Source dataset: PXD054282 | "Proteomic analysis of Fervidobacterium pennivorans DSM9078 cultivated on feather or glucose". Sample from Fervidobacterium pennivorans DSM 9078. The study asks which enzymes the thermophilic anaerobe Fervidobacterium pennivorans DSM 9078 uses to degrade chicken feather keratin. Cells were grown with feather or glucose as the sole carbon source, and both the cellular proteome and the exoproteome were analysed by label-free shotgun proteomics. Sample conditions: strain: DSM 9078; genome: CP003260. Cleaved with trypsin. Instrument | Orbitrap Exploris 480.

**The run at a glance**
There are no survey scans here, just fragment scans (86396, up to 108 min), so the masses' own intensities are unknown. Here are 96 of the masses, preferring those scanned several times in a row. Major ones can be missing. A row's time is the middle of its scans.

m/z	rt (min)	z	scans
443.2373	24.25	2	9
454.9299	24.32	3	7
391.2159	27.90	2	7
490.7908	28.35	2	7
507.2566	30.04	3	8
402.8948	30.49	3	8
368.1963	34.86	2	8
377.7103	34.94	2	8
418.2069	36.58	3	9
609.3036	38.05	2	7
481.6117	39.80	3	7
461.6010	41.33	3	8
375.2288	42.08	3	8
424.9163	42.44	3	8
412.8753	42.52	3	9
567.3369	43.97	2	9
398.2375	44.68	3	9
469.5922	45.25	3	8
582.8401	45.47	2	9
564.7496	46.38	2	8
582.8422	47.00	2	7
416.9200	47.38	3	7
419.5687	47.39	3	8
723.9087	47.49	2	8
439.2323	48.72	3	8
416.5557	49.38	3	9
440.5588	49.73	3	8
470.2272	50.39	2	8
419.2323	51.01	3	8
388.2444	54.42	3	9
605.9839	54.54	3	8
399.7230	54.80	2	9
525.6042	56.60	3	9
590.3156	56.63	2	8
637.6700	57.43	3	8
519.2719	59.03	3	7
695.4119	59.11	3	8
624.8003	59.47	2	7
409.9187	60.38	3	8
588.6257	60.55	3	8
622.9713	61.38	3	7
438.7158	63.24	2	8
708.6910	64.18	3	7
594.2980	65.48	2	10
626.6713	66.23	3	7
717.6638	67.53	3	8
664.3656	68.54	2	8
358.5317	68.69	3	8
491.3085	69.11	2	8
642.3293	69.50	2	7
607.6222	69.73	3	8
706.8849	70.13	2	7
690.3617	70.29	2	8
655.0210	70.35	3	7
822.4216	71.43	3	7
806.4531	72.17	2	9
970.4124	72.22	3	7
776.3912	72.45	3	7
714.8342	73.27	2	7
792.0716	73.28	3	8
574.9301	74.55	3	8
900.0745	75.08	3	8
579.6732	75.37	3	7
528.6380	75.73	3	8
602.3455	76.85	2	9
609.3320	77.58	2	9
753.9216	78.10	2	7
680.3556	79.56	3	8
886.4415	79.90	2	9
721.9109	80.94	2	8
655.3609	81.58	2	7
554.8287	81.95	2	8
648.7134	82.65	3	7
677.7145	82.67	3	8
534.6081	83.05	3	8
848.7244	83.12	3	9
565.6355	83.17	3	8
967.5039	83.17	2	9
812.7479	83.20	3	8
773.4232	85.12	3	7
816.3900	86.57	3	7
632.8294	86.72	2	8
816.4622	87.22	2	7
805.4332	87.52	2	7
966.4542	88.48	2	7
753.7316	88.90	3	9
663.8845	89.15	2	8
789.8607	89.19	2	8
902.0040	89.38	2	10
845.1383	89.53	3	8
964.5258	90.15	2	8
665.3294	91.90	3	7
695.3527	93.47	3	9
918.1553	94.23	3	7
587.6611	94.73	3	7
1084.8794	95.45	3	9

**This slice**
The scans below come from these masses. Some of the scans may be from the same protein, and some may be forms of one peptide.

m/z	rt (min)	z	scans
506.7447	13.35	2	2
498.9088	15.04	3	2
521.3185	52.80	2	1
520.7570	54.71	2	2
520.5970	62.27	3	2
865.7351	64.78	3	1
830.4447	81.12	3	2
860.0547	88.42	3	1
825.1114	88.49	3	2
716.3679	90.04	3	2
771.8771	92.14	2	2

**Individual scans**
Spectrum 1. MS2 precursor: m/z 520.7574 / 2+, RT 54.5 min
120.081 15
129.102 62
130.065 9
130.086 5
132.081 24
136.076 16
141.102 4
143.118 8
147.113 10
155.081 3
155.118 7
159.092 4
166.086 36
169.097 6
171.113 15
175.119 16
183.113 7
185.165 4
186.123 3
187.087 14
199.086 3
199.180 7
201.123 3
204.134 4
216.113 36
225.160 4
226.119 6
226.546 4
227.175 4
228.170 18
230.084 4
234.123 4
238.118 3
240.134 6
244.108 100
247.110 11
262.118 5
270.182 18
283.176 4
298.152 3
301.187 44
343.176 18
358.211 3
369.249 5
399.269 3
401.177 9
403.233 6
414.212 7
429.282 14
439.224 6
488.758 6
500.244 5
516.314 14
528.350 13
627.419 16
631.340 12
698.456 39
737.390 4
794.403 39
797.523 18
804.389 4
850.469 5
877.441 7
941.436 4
Labelled peaks: y1 +R = 175.119 | y3 +LD = 403.233 | y4 +I = 516.314 | y5 +D = 631.340 | y6 +Y = 794.403 | y7 +M(+15.99) = 941.436 | b2 +VM(+15.99) = 247.110 | y7-64 = 877.441 | b2-64 = 183.113 | prec-64^2+ = 488.758 | Y immonium = 136.076
Best match: VM(+15.99)YDILDR (confidence 90%)

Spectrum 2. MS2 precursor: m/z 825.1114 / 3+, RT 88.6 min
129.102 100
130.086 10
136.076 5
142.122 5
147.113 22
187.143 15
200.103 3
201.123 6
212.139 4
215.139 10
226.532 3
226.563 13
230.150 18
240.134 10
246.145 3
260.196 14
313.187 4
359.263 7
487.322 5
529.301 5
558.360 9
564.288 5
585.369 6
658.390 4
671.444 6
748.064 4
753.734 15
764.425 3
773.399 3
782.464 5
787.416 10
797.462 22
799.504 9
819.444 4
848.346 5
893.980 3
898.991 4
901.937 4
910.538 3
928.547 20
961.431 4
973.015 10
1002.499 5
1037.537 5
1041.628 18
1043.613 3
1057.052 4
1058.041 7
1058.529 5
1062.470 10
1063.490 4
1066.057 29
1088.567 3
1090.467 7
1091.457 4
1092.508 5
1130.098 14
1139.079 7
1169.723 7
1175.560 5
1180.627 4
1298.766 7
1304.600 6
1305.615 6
Labelled peaks: y1 +K = 147.113 | y2 +I = 260.196 | y3 +V = 359.263 | y4 +Q = 487.322 | y5 +A = 558.360 | y6 +L = 671.444 | y7 +Q = 799.504 | y8 +E = 928.547 | y9 +L = 1041.628 | y10 +K = 1169.723 | y10^2+ = 585.369 | y11 +E = 1298.766 | y15^2+ = 893.980 | y17^2+ +GT = 973.015 | y18^2+ +E = 1037.537 | y19^2+ +G = 1066.057 | y20^2+ +K = 1130.098 | y20^3+ = 753.734 | y21^2+ +T = 1180.627 | y21^3+ = 787.416 | b2 +IT = 215.139 | b5 +KGE = 529.301 | b10 = 1062.470 | b11 +I = 1175.560 | b12 +E = 1304.600 | b14^2+ +KL = 773.399 | b16^2+ +EQ = 901.937 | b19^2+ +LAQ = 1058.041 | y1-18 = 129.102 | y1-17 = 130.086 | y8-18 = 910.538 | y19-18^2+ = 1057.052 | a2 = 187.143 | prec-17^3+ = 819.444 | internal AQ = 200.103 | internal TK-18 = 212.139 | internal TK = 230.150 | internal QLA = 313.187 | b12 isotope = 1305.615
Best match: ITKGEGTMEDIEKLEQLAQVIK (confidence 99%)

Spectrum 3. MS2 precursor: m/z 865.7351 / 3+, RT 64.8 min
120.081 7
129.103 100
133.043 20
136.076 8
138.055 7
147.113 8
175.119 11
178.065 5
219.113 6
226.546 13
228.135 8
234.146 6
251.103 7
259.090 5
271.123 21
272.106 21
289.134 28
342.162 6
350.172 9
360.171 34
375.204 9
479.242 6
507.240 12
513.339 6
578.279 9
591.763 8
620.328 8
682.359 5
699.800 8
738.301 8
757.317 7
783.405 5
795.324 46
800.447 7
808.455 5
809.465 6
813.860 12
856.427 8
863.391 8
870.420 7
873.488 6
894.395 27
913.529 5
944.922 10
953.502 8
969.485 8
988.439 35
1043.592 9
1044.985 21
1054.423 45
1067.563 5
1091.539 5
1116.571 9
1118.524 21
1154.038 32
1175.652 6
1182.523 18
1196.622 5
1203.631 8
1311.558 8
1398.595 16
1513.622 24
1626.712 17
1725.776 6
Labelled peaks: y1 +R = 175.119 | y5 = 578.279 | y6 +C(+57.02) = 738.301 | y7 +G = 795.324 | y8 +V = 894.395 | y9 +C(+57.02) = 1054.423 | y10 +K = 1182.523 | y10^2+ = 591.763 | y11 +E = 1311.558 | y12 +S = 1398.595 | y12^2+ = 699.800 | y13 +D = 1513.622 | y13^2+ = 757.317 | y14 +I = 1626.712 | y14^2+ = 813.860 | y15 +V = 1725.776 | y15^2+ = 863.391 | y16^2+ +Y = 944.922 | y17^2+ +S = 988.439 | y18^2+ +I = 1044.985 | y19^2+ +F = 1118.524 | y20^2+ +A = 1154.038 | b2 +C(+57.02)K = 289.134 | b3 +A = 360.171 | b4 +F = 507.240 | b5 +I = 620.328 | b7 +SY = 870.420 | b8 +V = 969.485 | b2-18 = 271.123 | b2-17 = 272.106 | b3-18 = 342.162 | a1 = 133.043 | a4 = 479.242 | internal AF = 219.113 | internal SY = 251.103 | internal SYV = 350.172 | F immonium = 120.081 | Y immonium = 136.076
Best match: C(+57.02)KAFISYVIDSEKC(+57.02)VGC(+57.02)TAC(+57.02)AR (confidence 99%)

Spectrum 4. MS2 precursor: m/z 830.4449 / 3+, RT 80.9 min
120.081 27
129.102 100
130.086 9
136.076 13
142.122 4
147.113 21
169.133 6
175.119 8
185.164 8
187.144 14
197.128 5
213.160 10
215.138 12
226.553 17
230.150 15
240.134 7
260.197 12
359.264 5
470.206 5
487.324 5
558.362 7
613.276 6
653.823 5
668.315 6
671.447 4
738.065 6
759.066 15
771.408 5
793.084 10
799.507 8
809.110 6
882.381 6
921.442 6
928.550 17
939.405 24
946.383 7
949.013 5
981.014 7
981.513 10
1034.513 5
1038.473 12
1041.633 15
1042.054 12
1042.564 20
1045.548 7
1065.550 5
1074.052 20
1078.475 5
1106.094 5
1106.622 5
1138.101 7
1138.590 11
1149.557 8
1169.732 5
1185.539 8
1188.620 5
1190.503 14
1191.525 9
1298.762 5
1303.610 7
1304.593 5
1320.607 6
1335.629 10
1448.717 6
Against scan 2, the neutral mass is about 16.00 Da heavier. The peaks in common include scan 2's y4, y5, y6, y7, y8, y9, y10 and y11. Shifted by that mass, divided by the ion's charge: that scan's b10 to 1078.475, b12 to 1320.607, y17^2+ to 981.014, y18^2+ to 1045.548, y19^2+ to 1074.052.
Labelled peaks: y1 +K = 147.113 | y2 +I = 260.197 | y3 +V = 359.264 | y4 +Q = 487.324 | y5 +A = 558.362 | y6 +L = 671.447 | y7 +Q = 799.507 | y8 +E = 928.550 | y9 +L = 1041.633 | y10 +K = 1169.732 | y11 +E = 1298.762 | y17^2+ = 981.014 | y18^2+ +E = 1045.548 | y19^2+ +G = 1074.052 | y20^2+ +K = 1138.101 | y20^3+ = 759.066 | y21^2+ +T = 1188.620 | b2 +IT = 215.138 | b10 = 1078.475 | b12 +IE = 1320.607 | b13 +K = 1448.717 | y1-18 = 129.102 | y1-17 = 130.086 | y19-64^2+ = 1042.054 | y19-17^2+ = 1065.550 | y20-64^2+ = 1106.094 | b2-18 = 197.128 | a2 = 187.144 | prec-64^3+ = 809.110 | y17^2+ isotope = 981.513 | y19-64^2+ isotope = 1042.564
Best match: ITKGEGTM(+15.99)EDIEKLEQLAQVIK (confidence 99%)

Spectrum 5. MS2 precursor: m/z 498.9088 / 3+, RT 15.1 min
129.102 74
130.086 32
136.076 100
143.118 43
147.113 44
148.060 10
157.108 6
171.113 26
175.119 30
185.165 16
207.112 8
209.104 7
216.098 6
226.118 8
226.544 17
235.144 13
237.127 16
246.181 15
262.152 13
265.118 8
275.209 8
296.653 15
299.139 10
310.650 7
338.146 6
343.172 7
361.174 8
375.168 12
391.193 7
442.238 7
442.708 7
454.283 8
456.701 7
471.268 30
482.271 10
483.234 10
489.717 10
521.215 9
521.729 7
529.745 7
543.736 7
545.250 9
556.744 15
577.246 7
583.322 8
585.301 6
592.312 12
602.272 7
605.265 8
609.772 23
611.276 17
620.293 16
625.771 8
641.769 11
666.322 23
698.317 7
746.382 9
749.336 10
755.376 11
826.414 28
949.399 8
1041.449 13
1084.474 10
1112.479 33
Labelled peaks: y1 +K = 147.113 | y2 +V = 246.181 | y4 +AH = 454.283 | y5 +E = 583.322 | y6 +Y = 746.382 | y10^2+ = 666.322 | b3 +YYR = 483.234 | b4 +H = 620.293 | b4^2+ = 310.650 | b5 +E = 749.336 | b5^2+ = 375.168 | b6^2+ +Y = 456.701 | b7 +E = 1041.449 | b8 +A = 1112.479 | b8^2+ = 556.744 | y1-18 = 129.102 | y1-17 = 130.086 | a2 = 299.139 | internal EAH = 338.146 | Y immonium = 136.076
Best match: YYRHEYEAHVK (confidence 99%)

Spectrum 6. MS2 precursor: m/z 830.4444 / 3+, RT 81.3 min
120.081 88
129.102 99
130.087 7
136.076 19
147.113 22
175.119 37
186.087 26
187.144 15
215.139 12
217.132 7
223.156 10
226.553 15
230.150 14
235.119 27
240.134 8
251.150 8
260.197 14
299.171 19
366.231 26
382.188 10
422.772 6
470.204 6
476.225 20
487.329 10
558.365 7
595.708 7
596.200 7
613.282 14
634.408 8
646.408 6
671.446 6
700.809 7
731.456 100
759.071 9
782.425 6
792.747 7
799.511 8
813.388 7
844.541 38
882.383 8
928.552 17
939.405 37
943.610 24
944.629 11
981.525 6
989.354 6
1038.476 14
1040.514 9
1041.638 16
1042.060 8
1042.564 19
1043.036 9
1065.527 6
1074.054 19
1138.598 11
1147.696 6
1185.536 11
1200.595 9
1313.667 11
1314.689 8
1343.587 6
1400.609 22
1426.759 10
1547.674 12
The same precursor as scan 4 and at about the same time. Recurring here: that scan's y4, y5, y6, y7, y8, y9, y19^2+ and y20^3+.
Labelled peaks: y1 +K = 147.113 | y2 +I = 260.197 | y4 +QV = 487.329 | y5 +A = 558.365 | y6 +L = 671.446 | y7 +Q = 799.511 | y8 +E = 928.552 | y9 +L = 1041.638 | y19^2+ = 1074.054 | y20^3+ +K = 759.071 | b2 +IT = 215.139 | y1-18 = 129.102 | y1-17 = 130.087 | y19-64^2+ = 1042.060 | y19-17^2+ = 1065.527 | a2 = 187.144 | y19-64^2+ isotope = 1042.564
Best match: ITKGEGTM(+15.99)EDIEKLEQLAQVIK (confidence 90%)
Probable second peptide in the scan: ANLIGEHTDYNDGFVLPFAIKR, charge 3, m/z 830.76; its peaks: y1 = 175.119 | b2 = 186.087 | b3 = 299.171 | y5 = 634.408 | y6 = 731.456 | y7 = 844.541 | y8 = 943.610 | b12 = 1343.587 | b13 = 1400.609

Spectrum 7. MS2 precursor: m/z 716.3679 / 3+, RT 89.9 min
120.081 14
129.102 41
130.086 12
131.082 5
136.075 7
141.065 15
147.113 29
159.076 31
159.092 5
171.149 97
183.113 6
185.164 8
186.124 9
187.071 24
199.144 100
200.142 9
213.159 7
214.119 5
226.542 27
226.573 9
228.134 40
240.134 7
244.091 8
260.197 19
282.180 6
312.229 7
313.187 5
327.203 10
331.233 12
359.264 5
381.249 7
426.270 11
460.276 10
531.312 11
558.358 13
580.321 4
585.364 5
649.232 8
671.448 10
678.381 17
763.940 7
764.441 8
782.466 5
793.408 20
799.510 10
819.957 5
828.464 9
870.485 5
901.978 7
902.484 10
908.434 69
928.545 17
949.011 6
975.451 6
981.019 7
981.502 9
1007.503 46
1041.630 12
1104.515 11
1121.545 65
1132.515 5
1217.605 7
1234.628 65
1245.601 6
Compared with scan 6, this peptide measures about 342.23 Da lighter. The peaks in common include that scan's y1, y2, y5, y6, y7, y8 and y9.
Labelled peaks: y1 +K = 147.113 | y2 +I = 260.197 | y3 +V = 359.264 | y5 +AQ = 558.358 | y6 +L = 671.448 | y7 +Q = 799.510 | y8 +E = 928.545 | y9 +L = 1041.630 | y10^2+ +K = 585.364 | y13^2+ +DIE = 763.940 | y14^2+ +E = 828.464 | y15^2+ +M(+15.99) = 901.978 | y17^2+ +GT = 981.019 | b2 +GE = 187.071 | b3 +G = 244.091 | y1-18 = 129.102 | y1-17 = 130.086 | y14-17^2+ = 819.957 | y17-64^2+ = 949.011 | a2 = 159.076 | internal QLA = 313.187 | y13^2+ isotope = 764.441 | y15^2+ isotope = 902.484
Best match: GEGTM(+15.99)EDIEKLEQLAQVIK (confidence 99%)
Probable second peptide in the scan: VVLNVDDFAEALK, charge 2, m/z 716.89; its peaks: b2 = 199.144 | b3 = 312.229 | y3 = 331.233 | b4 = 426.270 | y4 = 460.276 | y5 = 531.312 | y6 = 678.381 | y7 = 793.408 | y8 = 908.434 | y9 = 1007.503 | y10 = 1121.545 | y11 = 1234.628

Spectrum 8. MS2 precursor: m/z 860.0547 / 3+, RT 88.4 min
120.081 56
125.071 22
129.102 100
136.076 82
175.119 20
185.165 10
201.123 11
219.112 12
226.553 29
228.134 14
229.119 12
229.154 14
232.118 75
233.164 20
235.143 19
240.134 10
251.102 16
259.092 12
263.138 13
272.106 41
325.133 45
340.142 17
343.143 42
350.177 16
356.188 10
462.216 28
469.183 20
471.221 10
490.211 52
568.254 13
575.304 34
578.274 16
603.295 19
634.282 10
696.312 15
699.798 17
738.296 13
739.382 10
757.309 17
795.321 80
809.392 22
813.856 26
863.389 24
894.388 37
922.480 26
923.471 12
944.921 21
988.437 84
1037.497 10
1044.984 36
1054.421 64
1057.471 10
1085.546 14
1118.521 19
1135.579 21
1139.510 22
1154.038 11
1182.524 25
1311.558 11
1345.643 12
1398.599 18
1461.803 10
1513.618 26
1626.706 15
Against scan 3, the neutral mass is about 17.04 Da lighter. Recurring here: that scan's y14, y14^2+, y15^2+, y16^2+, y17^2+, y18^2+, y19^2+ and y20^2+. Moved by the same mass: scan 3's b4 to 490.211, b5 to 603.295.
Labelled peaks: y1 +R = 175.119 | y5 = 578.274 | y6 +C(+57.02) = 738.296 | y7 +G = 795.321 | y8 +V = 894.388 | y9 +C(+57.02) = 1054.421 | y10 +K = 1182.524 | y11 +E = 1311.558 | y12 +S = 1398.599 | y12^2+ = 699.798 | y13 +D = 1513.618 | y13^2+ = 757.309 | y14 +I = 1626.706 | y14^2+ = 813.856 | y15^2+ +V = 863.389 | y16^2+ +Y = 944.921 | y17^2+ +S = 988.437 | y18^2+ +I = 1044.984 | y19^2+ +F = 1118.521 | y20^2+ +A = 1154.038 | b2 +C(+39.99)K = 272.106 | b3 +A = 343.143 | b4 +F = 490.211 | b5 +I = 603.295 | b3-18 = 325.133 | a4 = 462.216 | a5 = 575.304 | internal IS = 201.123 | internal AF = 219.112 | internal ID = 229.119 | internal YV-28 = 235.143 | internal SY = 251.102 | internal YV = 263.138 | F immonium = 120.081 | Y immonium = 136.076
Best match: C(+39.99)KAFISYVIDSEKC(+57.02)VGC(+57.02)TAC(+57.02)AR (confidence 75%)

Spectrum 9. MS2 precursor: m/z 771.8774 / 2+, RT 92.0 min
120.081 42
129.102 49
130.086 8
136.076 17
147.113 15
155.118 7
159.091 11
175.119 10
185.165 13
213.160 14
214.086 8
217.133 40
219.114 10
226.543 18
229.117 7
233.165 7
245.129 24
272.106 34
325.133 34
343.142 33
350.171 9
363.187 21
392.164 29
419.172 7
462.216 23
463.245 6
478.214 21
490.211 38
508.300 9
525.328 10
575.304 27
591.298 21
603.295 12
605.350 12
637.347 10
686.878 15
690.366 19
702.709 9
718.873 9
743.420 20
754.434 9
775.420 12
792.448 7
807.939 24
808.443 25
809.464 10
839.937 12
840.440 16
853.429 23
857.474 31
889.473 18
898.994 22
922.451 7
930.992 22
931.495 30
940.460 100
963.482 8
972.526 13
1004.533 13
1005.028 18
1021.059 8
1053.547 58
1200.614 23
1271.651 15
Labelled peaks: y1 +K = 147.113 | y3 +SE = 363.187 | y4 +D = 478.214 | y5 +I = 591.298 | y6 +V = 690.366 | y7 +Y = 853.429 | y8 +S = 940.460 | y9 +I = 1053.547 | y10 +F = 1200.614 | y11 +A = 1271.651 | b2 +C(+39.99)K = 272.106 | b3 +A = 343.142 | b4 +F = 490.211 | b5 +I = 603.295 | y1-18 = 129.102 | y1-17 = 130.086 | y8-18 = 922.451 | y8-17^2+ = 462.216 | b3-18 = 325.133 | a5 = 575.304 | internal VI-28 = 185.165 | internal VI = 213.160 | internal AF = 219.114 | internal ID = 229.117 | internal SYV = 350.171 | F immonium = 120.081 | Y immonium = 136.076
Best match: C(+39.99)KAFISYVIDSEK (confidence 75%)

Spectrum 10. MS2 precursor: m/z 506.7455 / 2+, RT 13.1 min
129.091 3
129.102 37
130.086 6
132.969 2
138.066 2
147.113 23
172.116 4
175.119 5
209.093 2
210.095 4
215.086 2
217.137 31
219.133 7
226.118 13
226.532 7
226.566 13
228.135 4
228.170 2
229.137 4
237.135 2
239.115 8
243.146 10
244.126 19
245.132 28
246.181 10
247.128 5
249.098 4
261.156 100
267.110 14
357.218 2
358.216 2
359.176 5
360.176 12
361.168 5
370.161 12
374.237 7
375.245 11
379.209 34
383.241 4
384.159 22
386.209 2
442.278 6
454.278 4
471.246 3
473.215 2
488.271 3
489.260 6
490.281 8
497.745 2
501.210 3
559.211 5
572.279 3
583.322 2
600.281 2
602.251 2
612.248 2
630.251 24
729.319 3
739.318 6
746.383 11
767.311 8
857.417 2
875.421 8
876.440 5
Relative to scan 5, this peptide measures about 482.23 Da lighter. Recurring here: that scan's y1, y2, y4, y5 and y6. Shifted by that mass: that scan's b5 to 267.110 (b2 here), b7 to 559.211 (b4 here), b8 to 630.251 (b5 here).
Labelled peaks: y1 +K = 147.113 | y2 +V = 246.181 | y3 +H = 383.241 | y4 +A = 454.278 | y5 +E = 583.322 | y6 +Y = 746.383 | y7 +E = 875.421 | b2 +HE = 267.110 | b4 +YE = 559.211 | b5 +A = 630.251 | b6 +H = 767.311 | b6^2+ = 384.159 | y1-18 = 129.102 | y1-17 = 130.086 | y2-18 = 228.170 | y7-18 = 857.417 | b2-18 = 249.098 | a2 = 239.115 | a6 = 739.318 | prec-18^2+ = 497.745 | internal YEAH = 501.210
Best match: HEYEAHVK (confidence 99%)

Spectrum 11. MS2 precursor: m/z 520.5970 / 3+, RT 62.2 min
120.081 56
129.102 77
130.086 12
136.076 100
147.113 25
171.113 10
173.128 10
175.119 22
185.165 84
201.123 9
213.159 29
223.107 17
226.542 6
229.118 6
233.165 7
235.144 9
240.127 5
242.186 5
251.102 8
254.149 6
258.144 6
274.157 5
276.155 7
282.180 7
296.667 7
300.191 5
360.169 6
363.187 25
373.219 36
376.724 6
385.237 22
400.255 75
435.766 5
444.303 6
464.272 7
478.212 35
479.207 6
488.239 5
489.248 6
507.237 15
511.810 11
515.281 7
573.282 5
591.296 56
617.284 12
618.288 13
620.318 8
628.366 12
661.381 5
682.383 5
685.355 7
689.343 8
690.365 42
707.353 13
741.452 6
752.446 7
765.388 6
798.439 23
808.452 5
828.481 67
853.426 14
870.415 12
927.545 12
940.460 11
Relative to scan 3, this peptide measures about 1035.41 Da lighter. Shared peaks include that scan's b3, b4, b5 and b7. Shifted by that mass: that scan's y10 to 147.113 (y1 here), y12 to 363.187 (y3 here), y13 to 478.212 (y4 here), y14 to 591.296 (y5 here), y15 to 690.365 (y6 here).
Labelled peaks: y1 +K = 147.113 | y2 +E = 276.155 | y3 +S = 363.187 | y4 +D = 478.212 | y5 +I = 591.296 | y6 +V = 690.365 | y7 +Y = 853.426 | y8 +S = 940.460 | b3 +C(+57.02)KA = 360.169 | b4 +F = 507.237 | b5 +I = 620.318 | b6 +S = 707.353 | b7 +Y = 870.415 | y1-18 = 129.102 | y1-17 = 130.086 | y2-18 = 258.144 | y5-18 = 573.282 | b6-18 = 689.343 | F immonium = 120.081 | Y immonium = 136.076
Best match: C(+57.02)KAFISYVIDSEK (confidence 99%)
Probable second peptide in the scan: IVSILDPGVK, charge 2, m/z 520.82; its peaks: b2 = 213.159 | b3 = 300.191 | y4 = 400.255 | y5 = 515.281 | y6 = 628.366 | y7 = 741.452 | y8 = 828.481 | y9 = 927.545

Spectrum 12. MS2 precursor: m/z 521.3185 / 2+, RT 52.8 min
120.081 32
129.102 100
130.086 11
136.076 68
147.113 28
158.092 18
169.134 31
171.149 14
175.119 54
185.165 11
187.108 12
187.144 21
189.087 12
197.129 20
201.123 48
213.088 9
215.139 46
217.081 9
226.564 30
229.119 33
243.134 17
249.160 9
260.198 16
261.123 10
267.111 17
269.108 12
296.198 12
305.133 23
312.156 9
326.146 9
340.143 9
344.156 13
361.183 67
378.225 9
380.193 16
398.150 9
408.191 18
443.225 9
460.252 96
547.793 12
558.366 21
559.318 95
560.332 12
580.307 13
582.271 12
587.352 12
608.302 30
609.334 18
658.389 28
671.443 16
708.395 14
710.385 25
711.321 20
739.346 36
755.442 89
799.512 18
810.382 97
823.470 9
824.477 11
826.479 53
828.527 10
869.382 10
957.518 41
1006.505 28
Against scan 2, this peptide measures about 1431.69 Da lighter. Shared peaks include that scan's y1, y2, y5, y6 and y7.
Labelled peaks: y1 +K = 147.113 | y2 +I = 260.198 | y5 +AQV = 558.366 | y6 +L = 671.443 | y7 +Q = 799.512 | b2 +LE = 243.134 | y1-18 = 129.102 | y1-17 = 130.086 | a2 = 215.139
Best match: LEQLAQVIK (confidence 90%)
Probable second peptide in the scan: VEIEHMAPVVVGER, charge 3, m/z 522.28; its peaks: y1 = 175.119 | b2 = 229.119 | y3 = 361.183 | y4 = 460.252 | y5 = 559.318 | b5 = 608.302 | y6 = 658.389 | b6 = 739.346 | y7 = 755.442 | b7 = 810.382 | y8 = 826.479 | y9 = 957.518 | b9 = 1006.505

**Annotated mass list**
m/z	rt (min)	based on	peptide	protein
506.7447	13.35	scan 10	HEYEAHVK	NADH:ubiquinone oxidoreductase, NADH-binding (51 kD) subunit (H9UCH6)
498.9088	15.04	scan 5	YYRHEYEAHVK	NADH:ubiquinone oxidoreductase, NADH-binding (51 kD) subunit (H9UCH6)
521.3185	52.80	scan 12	LEQLAQVIK	NADH:ubiquinone oxidoreductase, NADH-binding (51 kD) subunit (H9UCH6)
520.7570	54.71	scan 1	VM(+15.99)YDILDR	NADH:ubiquinone oxidoreductase, NADH-binding (51 kD) subunit (H9UCH6)
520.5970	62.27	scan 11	C(+57.02)KAFISYVIDSEK	NADH:ubiquinone oxidoreductase, NADH-binding (51 kD) subunit (H9UCH6)
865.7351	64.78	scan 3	C(+57.02)KAFISYVIDSEKC(+57.02)VGC(+57.02)TAC(+57.02)AR	NADH:ubiquinone oxidoreductase, NADH-binding (51 kD) subunit (H9UCH6)
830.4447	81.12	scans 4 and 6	ITKGEGTM(+15.99)EDIEKLEQLAQVIK	NADH:ubiquinone oxidoreductase, NADH-binding (51 kD) subunit (H9UCH6)
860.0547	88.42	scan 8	C(+39.99)KAFISYVIDSEKC(+57.02)VGC(+57.02)TAC(+57.02)AR (uncertain)	NADH:ubiquinone oxidoreductase, NADH-binding (51 kD) subunit (H9UCH6), if the peptide is right
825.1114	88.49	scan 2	ITKGEGTMEDIEKLEQLAQVIK	NADH:ubiquinone oxidoreductase, NADH-binding (51 kD) subunit (H9UCH6)
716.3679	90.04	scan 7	GEGTM(+15.99)EDIEKLEQLAQVIK	NADH:ubiquinone oxidoreductase, NADH-binding (51 kD) subunit (H9UCH6)
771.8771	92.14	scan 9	C(+39.99)KAFISYVIDSEK (uncertain)	NADH:ubiquinone oxidoreductase, NADH-binding (51 kD) subunit (H9UCH6), if the peptide is right

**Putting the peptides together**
- Scans 1, 2, 3, 4, 5, 6, 7, 10, 11 and 12: 8 peptides of NADH:ubiquinone oxidoreductase, NADH-binding (51 kD) subunit (Ferpe_1118, H9UCH6). These scans cover residues 469-498, 519-529 and 538-559 of its 609 residues. Scans 8 and 9 may belong here too.